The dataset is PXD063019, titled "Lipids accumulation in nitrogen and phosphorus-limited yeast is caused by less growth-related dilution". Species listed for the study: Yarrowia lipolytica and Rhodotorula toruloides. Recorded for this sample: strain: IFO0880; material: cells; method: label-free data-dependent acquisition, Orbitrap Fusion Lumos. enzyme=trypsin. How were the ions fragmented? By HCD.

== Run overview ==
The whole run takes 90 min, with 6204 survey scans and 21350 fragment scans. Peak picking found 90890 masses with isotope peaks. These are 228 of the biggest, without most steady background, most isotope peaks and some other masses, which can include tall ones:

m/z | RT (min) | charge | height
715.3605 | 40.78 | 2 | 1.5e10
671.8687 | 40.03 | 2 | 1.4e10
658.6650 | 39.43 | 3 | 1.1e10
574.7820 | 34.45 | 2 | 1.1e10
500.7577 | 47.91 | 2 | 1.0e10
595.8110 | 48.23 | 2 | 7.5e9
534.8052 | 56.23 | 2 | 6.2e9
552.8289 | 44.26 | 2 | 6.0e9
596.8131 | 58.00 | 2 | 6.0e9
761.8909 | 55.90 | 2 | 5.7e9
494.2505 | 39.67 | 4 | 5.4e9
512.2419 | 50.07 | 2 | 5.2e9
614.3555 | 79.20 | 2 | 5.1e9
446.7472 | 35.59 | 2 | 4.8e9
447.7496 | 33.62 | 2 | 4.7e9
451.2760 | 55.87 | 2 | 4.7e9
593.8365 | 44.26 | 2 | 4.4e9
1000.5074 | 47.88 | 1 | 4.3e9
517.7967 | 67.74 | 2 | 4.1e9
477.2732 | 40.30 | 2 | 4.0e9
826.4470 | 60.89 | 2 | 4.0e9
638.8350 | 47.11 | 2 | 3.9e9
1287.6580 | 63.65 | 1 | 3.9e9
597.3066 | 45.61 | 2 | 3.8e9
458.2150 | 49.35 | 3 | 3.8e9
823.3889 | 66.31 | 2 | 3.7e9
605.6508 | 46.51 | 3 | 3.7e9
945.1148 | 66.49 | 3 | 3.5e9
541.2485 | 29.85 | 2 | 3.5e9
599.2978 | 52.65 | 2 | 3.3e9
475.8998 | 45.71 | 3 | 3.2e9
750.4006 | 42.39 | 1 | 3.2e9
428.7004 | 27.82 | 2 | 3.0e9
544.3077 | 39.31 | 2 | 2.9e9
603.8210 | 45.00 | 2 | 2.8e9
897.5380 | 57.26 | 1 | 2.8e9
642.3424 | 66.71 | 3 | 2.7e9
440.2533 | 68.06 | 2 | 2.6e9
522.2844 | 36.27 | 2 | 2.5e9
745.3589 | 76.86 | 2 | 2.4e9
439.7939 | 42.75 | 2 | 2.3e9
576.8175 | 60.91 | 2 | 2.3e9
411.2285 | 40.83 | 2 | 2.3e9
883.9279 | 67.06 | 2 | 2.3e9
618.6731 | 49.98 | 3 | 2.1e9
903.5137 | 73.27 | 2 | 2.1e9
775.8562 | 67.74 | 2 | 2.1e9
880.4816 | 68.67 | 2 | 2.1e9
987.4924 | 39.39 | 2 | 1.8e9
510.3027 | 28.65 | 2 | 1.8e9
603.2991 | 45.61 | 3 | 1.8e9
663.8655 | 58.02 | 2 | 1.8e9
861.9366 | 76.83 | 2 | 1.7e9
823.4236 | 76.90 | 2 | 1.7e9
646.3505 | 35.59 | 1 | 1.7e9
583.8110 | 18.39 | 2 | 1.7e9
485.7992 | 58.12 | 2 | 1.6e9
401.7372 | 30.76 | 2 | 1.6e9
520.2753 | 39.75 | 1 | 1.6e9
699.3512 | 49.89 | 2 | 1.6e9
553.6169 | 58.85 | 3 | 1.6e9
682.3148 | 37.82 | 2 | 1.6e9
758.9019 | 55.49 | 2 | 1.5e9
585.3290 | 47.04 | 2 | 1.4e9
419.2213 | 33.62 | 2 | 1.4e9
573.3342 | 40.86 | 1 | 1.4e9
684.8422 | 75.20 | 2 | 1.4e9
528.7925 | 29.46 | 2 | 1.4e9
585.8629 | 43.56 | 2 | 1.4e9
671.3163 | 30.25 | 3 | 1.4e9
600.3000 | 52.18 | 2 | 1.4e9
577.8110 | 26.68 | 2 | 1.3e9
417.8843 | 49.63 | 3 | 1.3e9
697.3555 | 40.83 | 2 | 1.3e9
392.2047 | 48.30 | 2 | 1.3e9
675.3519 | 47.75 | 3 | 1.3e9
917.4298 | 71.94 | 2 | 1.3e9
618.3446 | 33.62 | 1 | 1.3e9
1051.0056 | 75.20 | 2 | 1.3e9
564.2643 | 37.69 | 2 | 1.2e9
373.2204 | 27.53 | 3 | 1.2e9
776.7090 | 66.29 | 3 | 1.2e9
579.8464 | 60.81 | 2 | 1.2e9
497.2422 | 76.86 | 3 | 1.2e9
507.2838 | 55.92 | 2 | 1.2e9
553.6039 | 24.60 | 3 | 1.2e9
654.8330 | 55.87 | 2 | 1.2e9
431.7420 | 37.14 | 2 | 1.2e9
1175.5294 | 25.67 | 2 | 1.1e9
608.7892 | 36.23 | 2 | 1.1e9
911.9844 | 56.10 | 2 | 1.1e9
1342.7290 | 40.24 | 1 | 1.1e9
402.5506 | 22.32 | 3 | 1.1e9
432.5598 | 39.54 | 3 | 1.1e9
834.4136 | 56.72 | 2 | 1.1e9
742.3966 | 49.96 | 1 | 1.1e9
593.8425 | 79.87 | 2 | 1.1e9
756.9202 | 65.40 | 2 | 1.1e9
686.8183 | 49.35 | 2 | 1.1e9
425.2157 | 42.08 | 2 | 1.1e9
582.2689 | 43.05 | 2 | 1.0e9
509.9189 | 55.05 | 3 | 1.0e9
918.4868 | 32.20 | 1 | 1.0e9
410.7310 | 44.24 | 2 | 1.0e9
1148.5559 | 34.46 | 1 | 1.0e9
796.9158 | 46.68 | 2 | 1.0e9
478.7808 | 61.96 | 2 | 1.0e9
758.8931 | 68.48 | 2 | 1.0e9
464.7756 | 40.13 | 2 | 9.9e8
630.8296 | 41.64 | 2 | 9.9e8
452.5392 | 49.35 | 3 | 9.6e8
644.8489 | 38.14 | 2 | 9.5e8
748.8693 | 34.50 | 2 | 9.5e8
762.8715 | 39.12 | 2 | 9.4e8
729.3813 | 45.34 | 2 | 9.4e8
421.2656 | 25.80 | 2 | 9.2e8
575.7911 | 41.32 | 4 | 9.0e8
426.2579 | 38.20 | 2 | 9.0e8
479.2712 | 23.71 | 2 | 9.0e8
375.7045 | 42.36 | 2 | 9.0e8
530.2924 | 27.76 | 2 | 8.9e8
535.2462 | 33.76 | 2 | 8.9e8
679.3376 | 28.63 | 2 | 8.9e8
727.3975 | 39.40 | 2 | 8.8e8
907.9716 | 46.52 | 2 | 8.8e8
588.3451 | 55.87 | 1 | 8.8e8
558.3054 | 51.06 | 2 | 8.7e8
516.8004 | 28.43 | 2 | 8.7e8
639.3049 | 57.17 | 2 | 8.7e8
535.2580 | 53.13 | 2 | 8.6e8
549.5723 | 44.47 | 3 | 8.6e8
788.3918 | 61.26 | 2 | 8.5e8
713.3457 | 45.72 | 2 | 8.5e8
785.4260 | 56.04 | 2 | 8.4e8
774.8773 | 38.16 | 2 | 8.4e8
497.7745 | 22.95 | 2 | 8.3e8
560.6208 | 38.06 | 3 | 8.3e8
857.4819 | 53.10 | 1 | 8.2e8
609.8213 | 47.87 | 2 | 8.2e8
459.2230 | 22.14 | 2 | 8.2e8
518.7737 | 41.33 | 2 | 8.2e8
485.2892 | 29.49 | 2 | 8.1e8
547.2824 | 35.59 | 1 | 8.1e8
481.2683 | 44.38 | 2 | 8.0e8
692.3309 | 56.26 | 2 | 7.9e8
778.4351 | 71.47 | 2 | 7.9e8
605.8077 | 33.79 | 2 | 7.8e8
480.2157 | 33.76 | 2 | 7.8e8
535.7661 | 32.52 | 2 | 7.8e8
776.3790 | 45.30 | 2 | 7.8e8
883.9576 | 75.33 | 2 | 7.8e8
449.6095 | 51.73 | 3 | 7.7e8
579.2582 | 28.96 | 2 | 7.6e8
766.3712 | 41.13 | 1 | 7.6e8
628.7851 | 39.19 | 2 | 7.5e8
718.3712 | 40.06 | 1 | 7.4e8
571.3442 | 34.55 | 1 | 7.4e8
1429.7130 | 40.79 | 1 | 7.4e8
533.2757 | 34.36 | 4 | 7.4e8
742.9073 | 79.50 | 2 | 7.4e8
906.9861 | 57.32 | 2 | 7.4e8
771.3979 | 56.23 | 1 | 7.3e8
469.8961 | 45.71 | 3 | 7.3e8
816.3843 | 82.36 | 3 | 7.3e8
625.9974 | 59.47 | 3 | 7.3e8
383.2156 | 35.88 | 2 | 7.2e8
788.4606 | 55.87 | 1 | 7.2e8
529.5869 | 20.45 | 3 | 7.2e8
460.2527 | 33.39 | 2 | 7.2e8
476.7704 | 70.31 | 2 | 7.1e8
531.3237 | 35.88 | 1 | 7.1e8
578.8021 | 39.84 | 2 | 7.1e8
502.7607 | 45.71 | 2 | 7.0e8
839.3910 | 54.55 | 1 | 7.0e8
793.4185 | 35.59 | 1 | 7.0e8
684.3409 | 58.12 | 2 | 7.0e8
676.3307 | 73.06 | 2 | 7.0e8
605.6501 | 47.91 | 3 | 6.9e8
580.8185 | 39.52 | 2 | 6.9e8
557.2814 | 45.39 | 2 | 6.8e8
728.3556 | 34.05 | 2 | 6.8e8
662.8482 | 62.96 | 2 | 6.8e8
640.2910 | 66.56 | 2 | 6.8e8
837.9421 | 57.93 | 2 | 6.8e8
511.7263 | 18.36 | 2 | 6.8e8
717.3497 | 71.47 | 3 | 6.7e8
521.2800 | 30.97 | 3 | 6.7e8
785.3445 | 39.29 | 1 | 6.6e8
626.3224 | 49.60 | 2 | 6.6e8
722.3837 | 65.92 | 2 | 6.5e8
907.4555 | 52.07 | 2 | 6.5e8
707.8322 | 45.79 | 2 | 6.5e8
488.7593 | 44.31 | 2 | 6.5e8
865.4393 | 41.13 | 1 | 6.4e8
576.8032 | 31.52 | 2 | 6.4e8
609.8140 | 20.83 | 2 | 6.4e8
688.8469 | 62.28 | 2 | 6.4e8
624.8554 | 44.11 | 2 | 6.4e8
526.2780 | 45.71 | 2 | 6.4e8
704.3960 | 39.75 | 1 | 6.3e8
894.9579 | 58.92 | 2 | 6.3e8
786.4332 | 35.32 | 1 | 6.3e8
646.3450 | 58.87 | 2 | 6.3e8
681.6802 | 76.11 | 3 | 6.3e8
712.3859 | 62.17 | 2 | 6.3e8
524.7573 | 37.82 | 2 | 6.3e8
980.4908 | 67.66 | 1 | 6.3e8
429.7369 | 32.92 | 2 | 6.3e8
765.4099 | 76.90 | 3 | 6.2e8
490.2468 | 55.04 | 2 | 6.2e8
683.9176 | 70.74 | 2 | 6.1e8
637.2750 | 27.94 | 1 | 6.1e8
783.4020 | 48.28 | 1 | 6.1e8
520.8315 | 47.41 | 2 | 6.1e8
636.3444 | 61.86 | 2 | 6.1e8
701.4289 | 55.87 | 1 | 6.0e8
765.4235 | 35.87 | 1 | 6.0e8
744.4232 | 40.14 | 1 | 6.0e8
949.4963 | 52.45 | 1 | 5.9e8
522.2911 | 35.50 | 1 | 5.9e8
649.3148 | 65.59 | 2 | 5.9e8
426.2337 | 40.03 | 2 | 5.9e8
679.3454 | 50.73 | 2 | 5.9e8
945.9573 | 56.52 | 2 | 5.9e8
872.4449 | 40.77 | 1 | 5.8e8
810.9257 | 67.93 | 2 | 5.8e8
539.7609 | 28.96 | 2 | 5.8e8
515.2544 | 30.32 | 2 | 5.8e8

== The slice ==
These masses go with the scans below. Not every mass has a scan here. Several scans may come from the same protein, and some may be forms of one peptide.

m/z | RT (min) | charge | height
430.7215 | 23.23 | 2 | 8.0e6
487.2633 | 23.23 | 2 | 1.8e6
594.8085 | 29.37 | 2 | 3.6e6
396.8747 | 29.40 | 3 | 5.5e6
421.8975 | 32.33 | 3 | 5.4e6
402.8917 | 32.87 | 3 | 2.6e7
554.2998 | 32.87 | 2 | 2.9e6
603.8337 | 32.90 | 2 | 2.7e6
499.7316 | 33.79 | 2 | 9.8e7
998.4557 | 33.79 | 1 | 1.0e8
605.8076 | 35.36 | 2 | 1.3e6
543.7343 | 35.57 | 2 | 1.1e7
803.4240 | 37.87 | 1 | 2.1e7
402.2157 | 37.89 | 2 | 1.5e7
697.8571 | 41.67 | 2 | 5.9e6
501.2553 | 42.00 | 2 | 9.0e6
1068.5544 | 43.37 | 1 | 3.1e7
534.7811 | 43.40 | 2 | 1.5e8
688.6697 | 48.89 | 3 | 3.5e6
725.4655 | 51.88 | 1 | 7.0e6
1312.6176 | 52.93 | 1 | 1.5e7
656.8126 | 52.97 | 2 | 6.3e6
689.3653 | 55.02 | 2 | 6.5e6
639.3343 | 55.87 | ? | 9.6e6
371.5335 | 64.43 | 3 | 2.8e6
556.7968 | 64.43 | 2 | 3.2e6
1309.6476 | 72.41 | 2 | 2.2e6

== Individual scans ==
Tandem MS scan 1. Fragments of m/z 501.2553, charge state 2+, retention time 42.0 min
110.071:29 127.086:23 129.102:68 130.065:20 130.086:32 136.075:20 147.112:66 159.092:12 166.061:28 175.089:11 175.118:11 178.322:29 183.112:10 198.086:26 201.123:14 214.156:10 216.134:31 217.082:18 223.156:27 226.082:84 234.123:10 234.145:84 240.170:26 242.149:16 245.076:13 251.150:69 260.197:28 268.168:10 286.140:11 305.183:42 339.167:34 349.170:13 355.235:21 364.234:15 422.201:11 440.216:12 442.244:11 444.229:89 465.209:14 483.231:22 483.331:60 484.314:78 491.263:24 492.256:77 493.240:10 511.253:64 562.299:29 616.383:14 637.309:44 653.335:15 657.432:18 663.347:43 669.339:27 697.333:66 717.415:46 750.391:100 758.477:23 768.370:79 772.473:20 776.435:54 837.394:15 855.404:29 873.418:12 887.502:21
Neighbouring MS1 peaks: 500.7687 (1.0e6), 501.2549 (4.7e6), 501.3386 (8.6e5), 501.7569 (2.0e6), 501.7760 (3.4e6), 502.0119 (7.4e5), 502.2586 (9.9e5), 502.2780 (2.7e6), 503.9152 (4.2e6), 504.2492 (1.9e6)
Identified fragments:
147.112  y1
234.145  y2
305.183  y3
491.263  y4
562.299  y5
663.347  y6
776.435  y7
226.082  b2
339.167  b3
440.216  b4
511.253  b5
697.333  b6
768.370  b7
855.404  b8
129.102  y1-H2O
130.086  y1-NH3
216.134  y2-H2O
422.201  b4-H2O
493.240  b5-H2O
837.394  b8-H2O
198.086  a2
669.339  a6
492.256  prec-H2O++
159.092  immonium W
Best candidate: QD(-18.01)ITAWASK
Certainty: 0.90
Protein: Glutathione-S-transferase (FGENESH: predicted gene_18.41, A0A0K3CPH2)

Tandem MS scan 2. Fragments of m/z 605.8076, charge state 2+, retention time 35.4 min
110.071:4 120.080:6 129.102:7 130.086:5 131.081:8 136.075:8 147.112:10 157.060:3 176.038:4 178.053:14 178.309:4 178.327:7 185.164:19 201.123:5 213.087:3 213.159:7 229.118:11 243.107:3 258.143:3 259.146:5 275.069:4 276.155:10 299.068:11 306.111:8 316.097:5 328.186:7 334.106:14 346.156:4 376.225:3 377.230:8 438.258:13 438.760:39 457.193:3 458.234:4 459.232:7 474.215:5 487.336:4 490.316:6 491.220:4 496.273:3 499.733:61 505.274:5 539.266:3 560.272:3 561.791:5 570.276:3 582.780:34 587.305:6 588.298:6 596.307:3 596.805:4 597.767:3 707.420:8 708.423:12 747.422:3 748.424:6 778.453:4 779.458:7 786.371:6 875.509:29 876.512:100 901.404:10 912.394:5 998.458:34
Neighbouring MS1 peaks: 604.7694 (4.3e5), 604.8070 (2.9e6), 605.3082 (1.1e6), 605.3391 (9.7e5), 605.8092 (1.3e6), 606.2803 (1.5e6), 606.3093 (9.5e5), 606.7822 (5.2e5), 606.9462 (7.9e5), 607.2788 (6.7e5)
Identified fragments:
147.112  y1
786.371  y6
901.404  y7
998.458  y8
499.733  y8++
213.159  b2
129.102  y1-H2O
130.086  y1-NH3
201.123  y2-NH3
491.220  y8-NH3++
185.164  a2
596.805  prec-H2O++
136.075  immonium Y
Best candidate: IVPDNYQYAK
Certainty: 0.90
Protein: Nucleolar protein 56 (RHTO0S_05e08856g, A0A061ATF1)

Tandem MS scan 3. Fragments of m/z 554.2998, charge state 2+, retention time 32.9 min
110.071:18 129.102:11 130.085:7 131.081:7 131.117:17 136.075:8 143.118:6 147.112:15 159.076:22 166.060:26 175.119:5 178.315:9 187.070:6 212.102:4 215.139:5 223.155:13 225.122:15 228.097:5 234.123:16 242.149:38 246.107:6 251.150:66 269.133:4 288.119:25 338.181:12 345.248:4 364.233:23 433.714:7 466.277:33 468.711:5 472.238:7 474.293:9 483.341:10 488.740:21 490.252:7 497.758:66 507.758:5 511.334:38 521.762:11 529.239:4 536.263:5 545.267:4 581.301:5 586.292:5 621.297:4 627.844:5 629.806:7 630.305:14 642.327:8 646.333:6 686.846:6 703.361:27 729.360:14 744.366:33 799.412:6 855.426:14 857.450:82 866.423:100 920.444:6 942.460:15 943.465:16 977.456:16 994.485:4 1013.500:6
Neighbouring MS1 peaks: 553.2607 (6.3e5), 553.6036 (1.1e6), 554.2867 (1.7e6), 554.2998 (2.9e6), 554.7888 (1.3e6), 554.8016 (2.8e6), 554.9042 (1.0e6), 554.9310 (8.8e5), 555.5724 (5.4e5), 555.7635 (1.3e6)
Identified fragments:
147.112  y1
466.277  y3
581.301  y4
744.366  y5
857.450  y6
497.758  y7++
251.150  b2
364.233  b3
642.327  b5
129.102  y1-H2O
130.085  y1-NH3
472.238  b7-H2O++
223.155  a2
529.239  internal HLYD
110.071  immonium H
136.075  immonium Y
Best candidate: IHLYDYRK
Certainty: 0.99
Protein: Nucleolar protein 56 (RHTO0S_05e08856g, A0A061ATF1)

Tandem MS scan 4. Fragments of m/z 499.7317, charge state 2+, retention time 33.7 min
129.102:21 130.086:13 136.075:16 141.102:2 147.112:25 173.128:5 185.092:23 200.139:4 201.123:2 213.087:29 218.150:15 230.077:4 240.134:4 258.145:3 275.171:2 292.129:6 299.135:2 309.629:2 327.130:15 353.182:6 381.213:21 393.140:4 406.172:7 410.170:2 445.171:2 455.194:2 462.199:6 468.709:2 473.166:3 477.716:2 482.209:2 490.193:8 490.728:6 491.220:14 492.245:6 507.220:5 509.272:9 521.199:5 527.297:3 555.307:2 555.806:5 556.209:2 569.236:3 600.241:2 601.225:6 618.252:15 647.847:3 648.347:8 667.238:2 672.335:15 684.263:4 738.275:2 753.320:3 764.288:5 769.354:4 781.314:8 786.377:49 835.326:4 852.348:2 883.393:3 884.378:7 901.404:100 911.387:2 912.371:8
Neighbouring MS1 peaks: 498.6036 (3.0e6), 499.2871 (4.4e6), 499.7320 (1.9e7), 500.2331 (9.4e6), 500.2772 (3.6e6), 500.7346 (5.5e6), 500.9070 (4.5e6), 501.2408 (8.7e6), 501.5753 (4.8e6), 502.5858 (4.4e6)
Against scan 2, the neutral mass is about 212.15 Da lighter. The peaks in common include that scan's y1, y6 and y7.
Identified fragments:
147.112  y1
218.150  y2
381.213  y3
509.272  y4
672.335  y5
786.377  y6
901.404  y7
213.087  b2
327.130  b3
490.193  b4
618.252  b5
781.314  b6
852.348  b7
129.102  y1-H2O
130.086  y1-NH3
200.139  y2-H2O
201.123  y2-NH3
492.245  y4-NH3
769.354  y6-NH3
883.393  y7-H2O
884.378  y7-NH3
473.166  b4-NH3
600.241  b5-H2O
601.225  b5-NH3
764.288  b6-NH3
835.326  b7-NH3
185.092  a2
299.135  a3
462.199  a4
753.320  a6
490.728  prec-H2O++
491.220  prec-NH3++
230.077  internal DN
292.129  internal YQ
393.140  internal DNY
406.172  internal NYQ
455.194  internal YQY
521.199  internal DNYQ
569.236  internal NYQY
136.075  immonium Y
Best candidate: PDNYQYAK
Certainty: 0.99
Protein: Nucleolar protein 56 (RHTO0S_05e08856g, A0A061ATF1)

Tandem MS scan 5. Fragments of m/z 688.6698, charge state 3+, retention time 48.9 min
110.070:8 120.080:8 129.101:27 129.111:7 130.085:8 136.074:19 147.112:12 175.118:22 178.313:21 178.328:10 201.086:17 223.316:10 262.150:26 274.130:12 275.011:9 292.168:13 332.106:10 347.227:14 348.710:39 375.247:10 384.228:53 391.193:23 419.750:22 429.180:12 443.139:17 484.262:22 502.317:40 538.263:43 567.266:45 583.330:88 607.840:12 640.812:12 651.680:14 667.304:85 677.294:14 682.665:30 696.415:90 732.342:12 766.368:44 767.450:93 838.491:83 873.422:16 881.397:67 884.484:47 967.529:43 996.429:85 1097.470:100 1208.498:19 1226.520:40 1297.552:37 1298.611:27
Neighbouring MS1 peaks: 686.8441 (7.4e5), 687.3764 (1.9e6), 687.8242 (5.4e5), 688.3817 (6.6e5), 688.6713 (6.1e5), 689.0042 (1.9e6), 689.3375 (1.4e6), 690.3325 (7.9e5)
Identified fragments:
175.118  y1
262.150  y2
391.193  y3
538.263  y4
667.304  y5
766.368  y6
881.397  y7
996.429  y8
1097.470  y9
1226.520  y10
1297.552  y11
484.262  b4
583.330  b5
292.168  b5++
696.415  b6
348.710  b6++
767.450  b7
384.228  b7++
838.491  b8
419.750  b8++
967.529  b9
1208.498  y10-H2O
732.342  y13-H2O++
640.812  b12-H2O++
129.111  a1
682.665  prec-H2O+++
201.086  internal AE
332.106  internal TDD
120.080  immonium F
Best candidate: RQQAVLAAETDDVEFESR
Certainty: 0.99
Protein: Rpa49 subunit specific to nuclear RNA polymerase I (FGENESH: predicted gene_13.117, A0A0K3CT74)

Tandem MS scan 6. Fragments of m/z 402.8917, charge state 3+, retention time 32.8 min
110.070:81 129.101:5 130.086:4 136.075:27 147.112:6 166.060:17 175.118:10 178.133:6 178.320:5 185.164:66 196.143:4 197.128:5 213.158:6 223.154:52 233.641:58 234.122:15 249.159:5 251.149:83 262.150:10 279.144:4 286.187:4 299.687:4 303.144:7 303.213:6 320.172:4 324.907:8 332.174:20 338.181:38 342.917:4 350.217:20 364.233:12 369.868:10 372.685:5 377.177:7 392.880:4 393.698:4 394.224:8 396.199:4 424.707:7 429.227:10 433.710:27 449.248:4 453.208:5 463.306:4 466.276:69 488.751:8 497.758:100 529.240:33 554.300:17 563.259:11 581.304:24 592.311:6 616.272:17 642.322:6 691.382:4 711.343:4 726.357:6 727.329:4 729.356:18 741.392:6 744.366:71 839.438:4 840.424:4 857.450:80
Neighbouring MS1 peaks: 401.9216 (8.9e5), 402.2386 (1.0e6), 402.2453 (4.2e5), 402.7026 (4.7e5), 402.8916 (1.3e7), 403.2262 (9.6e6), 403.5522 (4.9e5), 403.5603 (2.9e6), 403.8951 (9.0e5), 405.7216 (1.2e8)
Against scan 3, the neutral mass is about 99.07 Da heavier. The two peak together, so the shorter may have broken off the longer in the ion source. Recurring here: scan 3's y1, y3, y4, y5, y6 and y7++. Shifted by that mass: scan 3's b2 to 350.217 (b3 here), b3 to 463.306 (b4 here), b5 to 741.392 (b6 here).
Identified fragments:
147.112  y1
303.213  y2
466.276  y3
233.641  y3++
581.304  y4
744.366  y5
372.685  y5++
857.450  y6
429.227  y6++
497.758  y7++
332.174  y7+++
554.300  y8++
369.868  y8+++
213.158  b2
350.217  b3
463.306  b4
741.392  b6
129.101  y1-H2O
130.086  y1-NH3
286.187  y2-NH3
449.248  y3-NH3
726.357  y5-H2O
839.438  y6-H2O
840.424  y6-NH3
488.751  y7-H2O++
185.164  a2
223.154  internal IH-CO
251.149  internal IH
320.172  internal YR
364.233  internal IHL
529.240  internal HLYD
110.070  immonium H
136.075  immonium Y
Best candidate: VIHLYDYRK
Certainty: 0.99
Protein: Nucleolar protein 56 (RHTO0S_05e08856g, A0A061ATF1)

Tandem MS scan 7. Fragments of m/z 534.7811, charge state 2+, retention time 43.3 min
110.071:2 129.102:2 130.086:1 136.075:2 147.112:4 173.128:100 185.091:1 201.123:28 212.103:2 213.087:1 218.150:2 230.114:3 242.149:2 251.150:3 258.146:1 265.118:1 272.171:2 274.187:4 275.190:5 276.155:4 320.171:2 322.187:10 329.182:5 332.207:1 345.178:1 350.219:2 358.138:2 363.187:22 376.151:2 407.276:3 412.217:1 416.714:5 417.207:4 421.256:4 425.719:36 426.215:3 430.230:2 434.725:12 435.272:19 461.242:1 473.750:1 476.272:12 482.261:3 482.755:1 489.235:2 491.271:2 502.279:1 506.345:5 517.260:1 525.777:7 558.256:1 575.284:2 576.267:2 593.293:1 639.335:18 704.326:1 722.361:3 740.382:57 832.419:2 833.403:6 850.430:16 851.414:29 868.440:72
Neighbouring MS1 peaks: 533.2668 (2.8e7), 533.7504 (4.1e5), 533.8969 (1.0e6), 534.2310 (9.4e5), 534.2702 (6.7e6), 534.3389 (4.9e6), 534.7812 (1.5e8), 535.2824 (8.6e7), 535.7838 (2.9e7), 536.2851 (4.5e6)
Identified fragments:
147.112  y1
276.155  y2
363.187  y3
476.272  y4
639.335  y5
320.171  y5++
740.382  y6
868.440  y7
434.725  y7++
491.271  y8++
201.123  b2
329.182  b3
430.230  b4
593.293  b5
129.102  y1-H2O
130.086  y1-NH3
258.146  y2-H2O
345.178  y3-H2O
850.430  y7-H2O
851.414  y7-NH3
425.719  y7-H2O++
426.215  y7-NH3++
482.261  y8-H2O++
482.755  y8-NH3++
412.217  b4-H2O
575.284  b5-H2O
576.267  b5-NH3
173.128  a2
525.777  prec-H2O++
212.103  internal QT-H2O
230.114  internal QT
242.149  internal LQ
265.118  internal TY
136.075  immonium Y
Best candidate: SLQTYLSEK
Certainty: 0.99
Protein: Nucleolar protein 56 (RHTO0S_05e08856g, A0A061ATF1)

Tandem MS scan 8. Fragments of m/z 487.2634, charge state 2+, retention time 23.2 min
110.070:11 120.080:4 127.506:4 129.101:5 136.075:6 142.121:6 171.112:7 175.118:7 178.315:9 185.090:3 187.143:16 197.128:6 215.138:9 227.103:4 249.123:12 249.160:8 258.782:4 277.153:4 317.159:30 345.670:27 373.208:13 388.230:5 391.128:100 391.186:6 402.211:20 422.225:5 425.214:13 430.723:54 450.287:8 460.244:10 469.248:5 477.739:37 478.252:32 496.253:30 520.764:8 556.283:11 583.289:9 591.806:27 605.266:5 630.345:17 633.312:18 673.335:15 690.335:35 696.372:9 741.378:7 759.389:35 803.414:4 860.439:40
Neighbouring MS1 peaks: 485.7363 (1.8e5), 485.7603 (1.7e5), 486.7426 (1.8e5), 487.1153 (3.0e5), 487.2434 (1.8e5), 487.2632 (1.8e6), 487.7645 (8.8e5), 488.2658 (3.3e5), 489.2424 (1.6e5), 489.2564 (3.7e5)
Identified fragments:
175.118  y1
425.214  y3
496.253  y4
633.312  y5
317.159  y5++
690.335  y6
345.670  y6++
803.414  y7
402.211  y7++
860.439  y8
430.723  y8++
171.112  b2
478.252  prec-H2O++
110.070  immonium H
136.075  immonium Y
Best candidate: LGLGHAYSR
Certainty: 0.99
Protein: Nucleolar protein 56 (RHTO0S_05e08856g, A0A061ATF1)

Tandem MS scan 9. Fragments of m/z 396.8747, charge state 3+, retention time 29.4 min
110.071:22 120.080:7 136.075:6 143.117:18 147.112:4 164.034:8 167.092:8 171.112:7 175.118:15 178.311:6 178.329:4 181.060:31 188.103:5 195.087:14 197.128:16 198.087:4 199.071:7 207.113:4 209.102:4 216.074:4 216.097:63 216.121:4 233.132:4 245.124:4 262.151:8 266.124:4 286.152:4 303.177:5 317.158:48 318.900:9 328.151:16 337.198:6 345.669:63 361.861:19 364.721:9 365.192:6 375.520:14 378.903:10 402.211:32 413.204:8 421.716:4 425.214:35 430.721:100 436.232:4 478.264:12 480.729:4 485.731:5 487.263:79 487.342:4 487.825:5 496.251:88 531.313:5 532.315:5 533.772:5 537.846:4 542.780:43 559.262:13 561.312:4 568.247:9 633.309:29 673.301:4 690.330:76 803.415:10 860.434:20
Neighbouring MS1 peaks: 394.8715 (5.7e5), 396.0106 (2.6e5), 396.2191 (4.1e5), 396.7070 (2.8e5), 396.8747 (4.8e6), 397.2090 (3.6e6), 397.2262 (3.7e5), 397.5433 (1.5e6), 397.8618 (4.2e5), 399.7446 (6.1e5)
Against scan 8, this peptide measures about 215.09 Da heavier. Shared peaks include scan 8's y5, y5++, y6, y6++, y7, y7++, y8 and y8++.
Identified fragments:
175.118  y1
262.151  y2
425.214  y3
496.251  y4
633.309  y5
317.158  y5++
690.330  y6
345.669  y6++
803.415  y7
402.211  y7++
860.434  y8
430.721  y8++
487.263  y9++
216.097  b2
245.124  y2-NH3
673.301  y6-NH3
421.716  y8-H2O++
542.780  y10-NH3++
198.087  b2-H2O
199.071  b2-NH3
188.103  a2
143.117  internal LG-CO
167.092  internal GH-CO
171.112  internal LG
195.087  internal GH
209.102  internal HA
266.124  internal GHA
365.192  internal GLGH
110.071  immonium H
136.075  immonium Y
Best candidate: SQLGLGHAYSR
Certainty: 0.99
Protein: Nucleolar protein 56 (RHTO0S_05e08856g, A0A061ATF1)

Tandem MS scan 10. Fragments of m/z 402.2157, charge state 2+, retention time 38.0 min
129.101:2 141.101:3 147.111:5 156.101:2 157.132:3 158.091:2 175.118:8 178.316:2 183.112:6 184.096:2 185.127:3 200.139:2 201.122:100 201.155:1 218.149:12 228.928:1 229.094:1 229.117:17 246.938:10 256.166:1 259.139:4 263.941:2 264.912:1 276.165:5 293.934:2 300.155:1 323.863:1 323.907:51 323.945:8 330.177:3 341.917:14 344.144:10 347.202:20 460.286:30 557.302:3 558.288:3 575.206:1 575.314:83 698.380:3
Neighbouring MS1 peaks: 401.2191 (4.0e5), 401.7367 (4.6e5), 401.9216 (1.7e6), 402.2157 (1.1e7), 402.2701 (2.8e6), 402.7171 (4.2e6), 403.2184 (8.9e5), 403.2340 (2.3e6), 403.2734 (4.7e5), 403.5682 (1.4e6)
Identified fragments:
175.118  y1
276.165  y2
347.202  y3
460.286  y4
575.314  y5
229.117  b2
344.144  b3
158.091  y1-NH3
259.139  y2-NH3
330.177  y3-NH3
557.302  y5-H2O
558.288  y5-NH3
201.122  a2
157.132  internal LA-CO
185.127  internal LA
300.155  internal DLA
Best candidate: DLDLATR
Certainty: 0.85
Protein: MICOS complex subunit MIC60 (Rt10032_c29g6867, A0A511KR48)

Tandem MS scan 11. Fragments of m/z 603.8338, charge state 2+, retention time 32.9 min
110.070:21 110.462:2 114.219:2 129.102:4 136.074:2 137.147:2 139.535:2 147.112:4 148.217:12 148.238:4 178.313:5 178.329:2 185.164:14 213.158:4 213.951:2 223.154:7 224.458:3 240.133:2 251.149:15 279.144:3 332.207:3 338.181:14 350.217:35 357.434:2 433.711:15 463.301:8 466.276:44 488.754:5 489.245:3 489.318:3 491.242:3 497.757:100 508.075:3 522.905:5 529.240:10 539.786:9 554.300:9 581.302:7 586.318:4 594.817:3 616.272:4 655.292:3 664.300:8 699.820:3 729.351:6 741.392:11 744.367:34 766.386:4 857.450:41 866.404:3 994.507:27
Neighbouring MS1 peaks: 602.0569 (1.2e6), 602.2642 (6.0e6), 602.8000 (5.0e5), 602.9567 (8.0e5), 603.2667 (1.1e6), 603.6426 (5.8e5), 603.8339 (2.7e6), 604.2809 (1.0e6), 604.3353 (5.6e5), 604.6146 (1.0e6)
The same neutral mass as scan 6, in a different charge state and at about the same time. Shared peaks include that scan's b6, y1, y3, y4, y5, y6, y7++ and y8++.
Identified fragments:
147.112  y1
466.276  y3
581.302  y4
744.367  y5
857.450  y6
994.507  y7
497.757  y7++
554.300  y8++
213.158  b2
350.217  b3
463.301  b4
741.392  b6
129.102  y1-H2O
488.754  y7-H2O++
489.245  y7-NH3++
332.207  b3-H2O
185.164  a2
223.154  internal IH-CO
251.149  internal IH
529.240  internal HLYD
110.070  immonium H
136.074  immonium Y
Best candidate: VIHLYDYRK
Certainty: 0.99
Protein: Nucleolar protein 56 (RHTO0S_05e08856g, A0A061ATF1)

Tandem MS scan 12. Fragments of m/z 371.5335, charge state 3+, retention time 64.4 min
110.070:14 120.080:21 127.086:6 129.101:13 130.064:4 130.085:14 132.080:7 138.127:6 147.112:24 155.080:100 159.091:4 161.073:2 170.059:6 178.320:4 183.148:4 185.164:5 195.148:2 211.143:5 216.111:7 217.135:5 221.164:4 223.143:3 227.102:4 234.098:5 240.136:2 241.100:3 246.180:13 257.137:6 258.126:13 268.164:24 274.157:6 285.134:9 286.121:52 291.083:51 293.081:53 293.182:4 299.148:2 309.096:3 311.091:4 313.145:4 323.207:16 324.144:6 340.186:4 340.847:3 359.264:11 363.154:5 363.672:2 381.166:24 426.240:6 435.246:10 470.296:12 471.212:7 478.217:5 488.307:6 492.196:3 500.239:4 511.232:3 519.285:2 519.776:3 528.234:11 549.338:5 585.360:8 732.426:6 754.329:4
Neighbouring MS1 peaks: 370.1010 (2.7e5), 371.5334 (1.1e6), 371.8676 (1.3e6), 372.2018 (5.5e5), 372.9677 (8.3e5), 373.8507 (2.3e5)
Identified fragments:
147.112  y1
246.180  y2
359.264  y3
488.307  y4
585.360  y5
293.182  y5++
732.426  y6
435.246  y7++
381.166  b3
528.234  b4
313.145  b5++
754.329  b6
129.101  y1-H2O
130.085  y1-NH3
470.296  y4-H2O
426.240  y7-H2O++
519.285  y8-H2O++
519.776  y8-NH3++
363.154  b3-H2O
216.111  a2
500.239  a4
340.186  internal PEL
471.212  internal WHF
511.232  internal HFPE
110.070  immonium H
120.080  immonium F
159.091  immonium W
Best candidate: GWHFPELVK
Certainty: 0.99
Protein: Nucleolar protein 56 (RHTO0S_05e08856g, A0A061ATF1)

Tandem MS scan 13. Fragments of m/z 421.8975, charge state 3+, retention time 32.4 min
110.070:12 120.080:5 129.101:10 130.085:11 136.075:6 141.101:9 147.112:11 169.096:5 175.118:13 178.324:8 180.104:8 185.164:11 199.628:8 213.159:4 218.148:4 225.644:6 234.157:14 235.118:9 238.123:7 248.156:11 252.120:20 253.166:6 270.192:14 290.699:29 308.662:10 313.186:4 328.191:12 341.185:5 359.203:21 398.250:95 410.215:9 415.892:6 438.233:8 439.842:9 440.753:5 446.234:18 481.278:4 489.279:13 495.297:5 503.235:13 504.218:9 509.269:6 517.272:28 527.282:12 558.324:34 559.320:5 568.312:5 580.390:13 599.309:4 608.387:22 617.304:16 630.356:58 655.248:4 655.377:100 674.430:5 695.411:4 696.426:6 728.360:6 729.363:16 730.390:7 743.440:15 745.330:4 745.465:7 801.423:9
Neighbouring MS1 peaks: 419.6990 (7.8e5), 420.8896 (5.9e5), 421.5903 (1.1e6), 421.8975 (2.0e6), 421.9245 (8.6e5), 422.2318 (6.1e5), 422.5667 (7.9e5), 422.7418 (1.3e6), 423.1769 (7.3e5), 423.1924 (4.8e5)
Identified fragments:
175.118  y1
359.203  y3
180.104  y3++
446.234  y4
517.272  y5
630.356  y6
743.440  y7
440.753  y8++
489.279  y9++
568.312  y11++
503.235  b5-H2O
504.218  b5-NH3
252.120  b5-H2O++
617.304  b6-NH3
308.662  b6-H2O++
730.390  b7-NH3
801.423  b8-NH3
415.892  prec-H2O+++
110.070  immonium H
Best candidate: QSAPHLLASPSR
Certainty: 0.99
Protein: Putative L-lactate dehydrogenase (FGENESH: predicted gene_6.451, A0A0K3CFD2)

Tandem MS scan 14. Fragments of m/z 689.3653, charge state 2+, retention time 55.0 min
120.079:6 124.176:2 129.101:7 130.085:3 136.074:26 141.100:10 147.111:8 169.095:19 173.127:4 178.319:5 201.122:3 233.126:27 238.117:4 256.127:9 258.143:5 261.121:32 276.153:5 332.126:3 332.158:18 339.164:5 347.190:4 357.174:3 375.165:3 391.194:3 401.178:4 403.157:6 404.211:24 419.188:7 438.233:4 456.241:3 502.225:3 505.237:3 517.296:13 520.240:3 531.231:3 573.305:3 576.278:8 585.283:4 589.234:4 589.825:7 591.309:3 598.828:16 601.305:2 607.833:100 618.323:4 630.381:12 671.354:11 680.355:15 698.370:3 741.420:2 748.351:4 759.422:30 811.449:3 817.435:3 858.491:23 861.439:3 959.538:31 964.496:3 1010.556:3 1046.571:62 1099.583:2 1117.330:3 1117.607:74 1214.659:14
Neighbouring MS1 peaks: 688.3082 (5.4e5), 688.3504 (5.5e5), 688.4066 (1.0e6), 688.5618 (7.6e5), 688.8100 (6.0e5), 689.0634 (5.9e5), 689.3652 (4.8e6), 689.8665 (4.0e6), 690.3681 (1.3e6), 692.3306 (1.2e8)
Identified fragments:
147.111  y1
276.153  y2
347.190  y3
404.211  y4
517.296  y5
630.381  y6
759.422  y7
858.491  y8
959.538  y9
1046.571  y10
1117.607  y11
1214.659  y12
607.833  y12++
261.121  b2
332.158  b3
419.188  b4
520.240  b5
748.351  b7
861.439  b8
129.101  y1-H2O
130.085  y1-NH3
258.143  y2-H2O
741.420  y7-H2O
1099.583  y11-H2O
598.828  y12-H2O++
401.178  b4-H2O
502.225  b5-H2O
601.305  b6-H2O
233.126  a2
391.194  a4
680.355  prec-H2O++
141.100  internal PA-CO
169.095  internal PA
173.127  internal TV-CO
201.122  internal TV
238.117  internal PAS-H2O
256.127  internal PAS
357.174  internal PAST
456.241  internal PASTV
585.283  internal PASTVQ(+0.98)
136.074  immonium Y
Best candidate: YPASTVQ(+0.98)ILGAEK
Certainty: 0.99
Protein: Nucleolar protein 56 (RHTO0S_05e08856g, A0A061ATF1)

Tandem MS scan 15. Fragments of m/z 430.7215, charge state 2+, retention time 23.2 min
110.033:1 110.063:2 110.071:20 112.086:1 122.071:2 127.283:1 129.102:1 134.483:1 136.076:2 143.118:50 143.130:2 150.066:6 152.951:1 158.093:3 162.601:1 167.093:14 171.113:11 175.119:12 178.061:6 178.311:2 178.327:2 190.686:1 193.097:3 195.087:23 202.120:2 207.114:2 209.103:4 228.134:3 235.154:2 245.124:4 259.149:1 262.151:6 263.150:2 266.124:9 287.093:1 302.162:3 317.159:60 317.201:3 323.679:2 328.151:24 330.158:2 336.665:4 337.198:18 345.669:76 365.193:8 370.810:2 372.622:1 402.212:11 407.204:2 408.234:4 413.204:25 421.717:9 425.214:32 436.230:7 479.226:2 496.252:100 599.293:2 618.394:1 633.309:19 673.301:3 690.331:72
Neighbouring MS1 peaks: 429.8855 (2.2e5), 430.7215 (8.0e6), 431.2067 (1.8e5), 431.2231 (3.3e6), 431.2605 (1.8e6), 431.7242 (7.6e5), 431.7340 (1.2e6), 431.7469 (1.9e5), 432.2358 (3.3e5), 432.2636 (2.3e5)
Compared with scan 8, the neutral mass is about 113.08 Da lighter. The two peak together, so the shorter may have broken off the longer in the ion source. Recurring here: scan 8's y1, y3, y4, y5, y5++, y6, y6++ and y7++.
Identified fragments:
175.119  y1
262.151  y2
425.214  y3
496.252  y4
633.309  y5
317.159  y5++
690.331  y6
345.669  y6++
402.212  y7++
171.113  b2
228.134  b3
365.193  b4
436.230  b5
599.293  b6
158.093  y1-NH3
245.124  y2-NH3
407.204  y3-H2O
479.226  y4-NH3
673.301  y6-NH3
336.665  y6-H2O++
143.118  a2
337.198  a4
408.234  a5
421.717  prec-H2O++
167.093  internal GH-CO
195.087  internal GH
209.103  internal HA
266.124  internal GHA
110.071  immonium H
112.086  immonium R-NH3
136.076  immonium Y
Best candidate: GLGHAYSR
Certainty: 0.99
Protein: Nucleolar protein 56 (RHTO0S_05e08856g, A0A061ATF1)

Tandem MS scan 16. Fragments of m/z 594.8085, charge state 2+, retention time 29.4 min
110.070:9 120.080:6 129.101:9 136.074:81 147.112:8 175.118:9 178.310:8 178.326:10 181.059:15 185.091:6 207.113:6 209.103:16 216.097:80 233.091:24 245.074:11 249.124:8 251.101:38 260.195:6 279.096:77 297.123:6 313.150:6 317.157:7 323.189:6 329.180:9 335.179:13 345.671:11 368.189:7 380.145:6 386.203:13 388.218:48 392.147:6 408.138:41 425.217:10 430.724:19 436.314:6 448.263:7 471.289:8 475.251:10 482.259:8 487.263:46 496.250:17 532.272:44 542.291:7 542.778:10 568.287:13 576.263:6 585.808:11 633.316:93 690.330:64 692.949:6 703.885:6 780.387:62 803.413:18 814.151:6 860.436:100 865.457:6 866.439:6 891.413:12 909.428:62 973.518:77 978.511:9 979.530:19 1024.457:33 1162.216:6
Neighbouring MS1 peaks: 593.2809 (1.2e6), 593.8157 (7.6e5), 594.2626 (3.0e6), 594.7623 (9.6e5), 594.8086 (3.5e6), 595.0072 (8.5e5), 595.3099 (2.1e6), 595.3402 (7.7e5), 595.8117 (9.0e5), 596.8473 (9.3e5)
The same neutral mass as scan 9, at another charge and at about the same time. Shared peaks include that scan's y5, y5++, y6, y6++, y7, y8, y8++ and y9++.
Identified fragments:
175.118  y1
425.217  y3
496.250  y4
633.316  y5
317.157  y5++
690.330  y6
345.671  y6++
803.413  y7
860.436  y8
430.724  y8++
973.518  y9
487.263  y9++
216.097  b2
329.180  b3
386.203  b4
542.291  y10-H2O++
542.778  y10-NH3++
368.189  b4-H2O
482.259  b5-NH3
585.808  prec-H2O++
209.103  internal HA
233.091  internal YS-H2O
251.101  internal YS
110.070  immonium H
136.074  immonium Y
Best candidate: SQLGLGHAYSR
Certainty: 0.99
Protein: Nucleolar protein 56 (RHTO0S_05e08856g, A0A061ATF1)

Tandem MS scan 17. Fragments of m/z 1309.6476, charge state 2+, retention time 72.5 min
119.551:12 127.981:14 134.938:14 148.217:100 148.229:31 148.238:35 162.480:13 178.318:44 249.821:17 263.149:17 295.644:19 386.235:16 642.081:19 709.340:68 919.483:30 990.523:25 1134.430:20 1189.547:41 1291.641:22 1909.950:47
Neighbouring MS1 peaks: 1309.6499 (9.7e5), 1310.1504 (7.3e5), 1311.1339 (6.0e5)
Identified fragments:
709.340  y6
919.483  y8
990.523  y9
1189.547  b11
1909.950  b18
Best candidate: ESRTVSTENNAPQTLAPIPYDTTI
Certainty: 0.60
Protein: RHTO0S19e02322g1_1 (FGENESH: predicted gene_13.216, A0A061BL35), if the peptide is right

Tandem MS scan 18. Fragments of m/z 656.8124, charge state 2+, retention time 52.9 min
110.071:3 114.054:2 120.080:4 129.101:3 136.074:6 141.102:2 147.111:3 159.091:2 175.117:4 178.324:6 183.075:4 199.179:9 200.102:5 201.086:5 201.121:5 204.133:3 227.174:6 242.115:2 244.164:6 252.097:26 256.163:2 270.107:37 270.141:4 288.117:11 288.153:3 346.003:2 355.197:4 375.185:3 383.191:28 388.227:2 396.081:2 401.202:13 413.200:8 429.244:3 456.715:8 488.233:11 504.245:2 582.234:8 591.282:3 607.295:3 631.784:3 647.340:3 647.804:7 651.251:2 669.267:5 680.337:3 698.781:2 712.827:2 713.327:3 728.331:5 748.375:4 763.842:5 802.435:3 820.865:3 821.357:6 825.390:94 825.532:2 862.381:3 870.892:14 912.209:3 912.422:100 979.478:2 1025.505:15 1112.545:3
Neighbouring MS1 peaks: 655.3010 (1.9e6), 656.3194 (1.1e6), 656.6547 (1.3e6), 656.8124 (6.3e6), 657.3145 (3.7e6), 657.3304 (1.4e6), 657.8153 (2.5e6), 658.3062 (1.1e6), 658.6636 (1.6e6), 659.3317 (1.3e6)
Identified fragments:
147.111  y1
244.164  y2
429.244  y4
728.331  y6
825.390  y7
413.200  y7++
912.422  y8
456.715  y8++
1025.505  y9
1112.545  y10
114.054  b1
201.086  b2
288.117  b3
401.202  b4
488.233  b5
129.101  y1-H2O
591.282  y11-H2O++
183.075  b2-H2O
270.107  b3-H2O
383.191  b4-H2O
647.804  prec-H2O++
201.121  internal SL
270.141  internal SSL-H2O
288.153  internal SSL
375.185  internal SSLS
582.234  internal PAC(+125.05)NA
Best candidate: (+42.01)-ASSLSPAC(+125.05)NAPK
Certainty: 0.99
Protein: RHTO0S06e06458g1_1 (RHTO0S_06e06458g, A0A061B291)

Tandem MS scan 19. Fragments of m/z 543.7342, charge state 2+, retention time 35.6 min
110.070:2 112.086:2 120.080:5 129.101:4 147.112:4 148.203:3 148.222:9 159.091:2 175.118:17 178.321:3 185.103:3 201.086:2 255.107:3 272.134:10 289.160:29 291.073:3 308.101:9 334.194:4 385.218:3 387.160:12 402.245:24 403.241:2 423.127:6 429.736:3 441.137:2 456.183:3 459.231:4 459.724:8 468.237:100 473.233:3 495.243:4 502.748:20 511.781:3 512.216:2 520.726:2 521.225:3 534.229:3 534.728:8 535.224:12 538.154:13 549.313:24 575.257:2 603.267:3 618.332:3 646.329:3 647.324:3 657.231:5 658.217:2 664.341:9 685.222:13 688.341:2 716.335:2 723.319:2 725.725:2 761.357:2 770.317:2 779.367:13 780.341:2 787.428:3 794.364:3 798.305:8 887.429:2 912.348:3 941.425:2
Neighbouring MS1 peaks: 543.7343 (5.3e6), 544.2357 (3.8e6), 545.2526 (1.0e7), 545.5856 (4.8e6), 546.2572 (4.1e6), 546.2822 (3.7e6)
Identified fragments:
175.118  y1
289.160  y2
402.245  y3
549.313  y4
664.341  y5
779.367  y6
468.237  y7++
308.101  b2
423.127  b3
538.154  b4
685.222  b5
798.305  b6
912.348  b7
272.134  y2-NH3
385.218  y3-NH3
646.329  y5-H2O
761.357  y6-H2O
459.231  y7-H2O++
459.724  y7-NH3++
291.073  b2-NH3
657.231  a5
534.728  prec-H2O++
535.224  prec-NH3++
387.160  internal RDD
534.229  internal RDDF
112.086  immonium R-NH3
120.080  immonium F
Best candidate: C(+47.98)RDDFLNR
Certainty: 0.90
Protein: RHTO0S19e02322g1_1 (FGENESH: predicted gene_13.216, A0A061BL35)

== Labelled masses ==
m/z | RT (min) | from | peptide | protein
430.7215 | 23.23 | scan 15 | GLGHAYSR | Nucleolar protein 56 (A0A061ATF1)
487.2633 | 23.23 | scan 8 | LGLGHAYSR | Nucleolar protein 56 (A0A061ATF1)
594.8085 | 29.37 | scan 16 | SQLGLGHAYSR | Nucleolar protein 56 (A0A061ATF1)
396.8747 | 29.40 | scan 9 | SQLGLGHAYSR | Nucleolar protein 56 (A0A061ATF1)
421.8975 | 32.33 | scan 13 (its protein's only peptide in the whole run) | QSAPHLLASPSR | Putative L-lactate dehydrogenase (A0A0K3CFD2) (rests on one peptide)
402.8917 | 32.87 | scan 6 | VIHLYDYRK | Nucleolar protein 56 (A0A061ATF1)
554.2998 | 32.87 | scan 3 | IHLYDYRK | Nucleolar protein 56 (A0A061ATF1)
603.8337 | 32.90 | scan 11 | VIHLYDYRK | Nucleolar protein 56 (A0A061ATF1)
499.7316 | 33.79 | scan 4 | PDNYQYAK | Nucleolar protein 56 (A0A061ATF1)
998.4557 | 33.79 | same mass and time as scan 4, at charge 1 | PDNYQYAK | Nucleolar protein 56 (A0A061ATF1)
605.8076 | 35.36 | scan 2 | IVPDNYQYAK | Nucleolar protein 56 (A0A061ATF1)
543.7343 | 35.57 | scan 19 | C(+47.98)RDDFLNR | RHTO0S19e02322g1_1 (A0A061BL35)
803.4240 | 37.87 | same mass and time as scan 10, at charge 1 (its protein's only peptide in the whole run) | DLDLATR | MICOS complex subunit MIC60 (A0A511KR48) (rests on one peptide)
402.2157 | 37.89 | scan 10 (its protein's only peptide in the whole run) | DLDLATR | MICOS complex subunit MIC60 (A0A511KR48) (rests on one peptide)
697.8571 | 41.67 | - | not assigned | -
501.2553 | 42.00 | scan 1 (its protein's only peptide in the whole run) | QD(-18.01)ITAWASK | Glutathione-S-transferase (A0A0K3CPH2) (rests on one peptide)
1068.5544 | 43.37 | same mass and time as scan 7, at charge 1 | SLQTYLSEK | Nucleolar protein 56 (A0A061ATF1)
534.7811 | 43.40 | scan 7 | SLQTYLSEK | Nucleolar protein 56 (A0A061ATF1)
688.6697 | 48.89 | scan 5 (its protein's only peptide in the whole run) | RQQAVLAAETDDVEFESR | Rpa49 subunit specific to nuclear RNA polymerase I (A0A0K3CT74) (rests on one peptide)
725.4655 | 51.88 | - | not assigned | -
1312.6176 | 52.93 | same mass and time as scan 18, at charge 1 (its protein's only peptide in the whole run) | (+42.01)-ASSLSPAC(+125.05)NAPK | RHTO0S06e06458g1_1 (A0A061B291) (rests on one peptide)
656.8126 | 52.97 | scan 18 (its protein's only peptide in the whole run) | (+42.01)-ASSLSPAC(+125.05)NAPK | RHTO0S06e06458g1_1 (A0A061B291) (rests on one peptide)
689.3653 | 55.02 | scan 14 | YPASTVQ(+0.98)ILGAEK | Nucleolar protein 56 (A0A061ATF1)
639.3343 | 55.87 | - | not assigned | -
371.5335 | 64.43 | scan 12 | GWHFPELVK | Nucleolar protein 56 (A0A061ATF1)
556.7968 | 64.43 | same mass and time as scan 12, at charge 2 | GWHFPELVK | Nucleolar protein 56 (A0A061ATF1)
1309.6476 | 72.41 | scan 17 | ESRTVSTENNAPQTLAPIPYDTTI (uncertain) | RHTO0S19e02322g1_1 (A0A061BL35), if the peptide is right

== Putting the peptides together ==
- Scans 2, 3, 4, 6, 7, 8, 9, 11, 12, 14, 15 and 16: 10 peptides of Nucleolar protein 56 (RHTO0S_05e08856g, A0A061ATF1). These scans cover residues 142-152, 192-210, 270-287 and 320-332 of its 510 residues.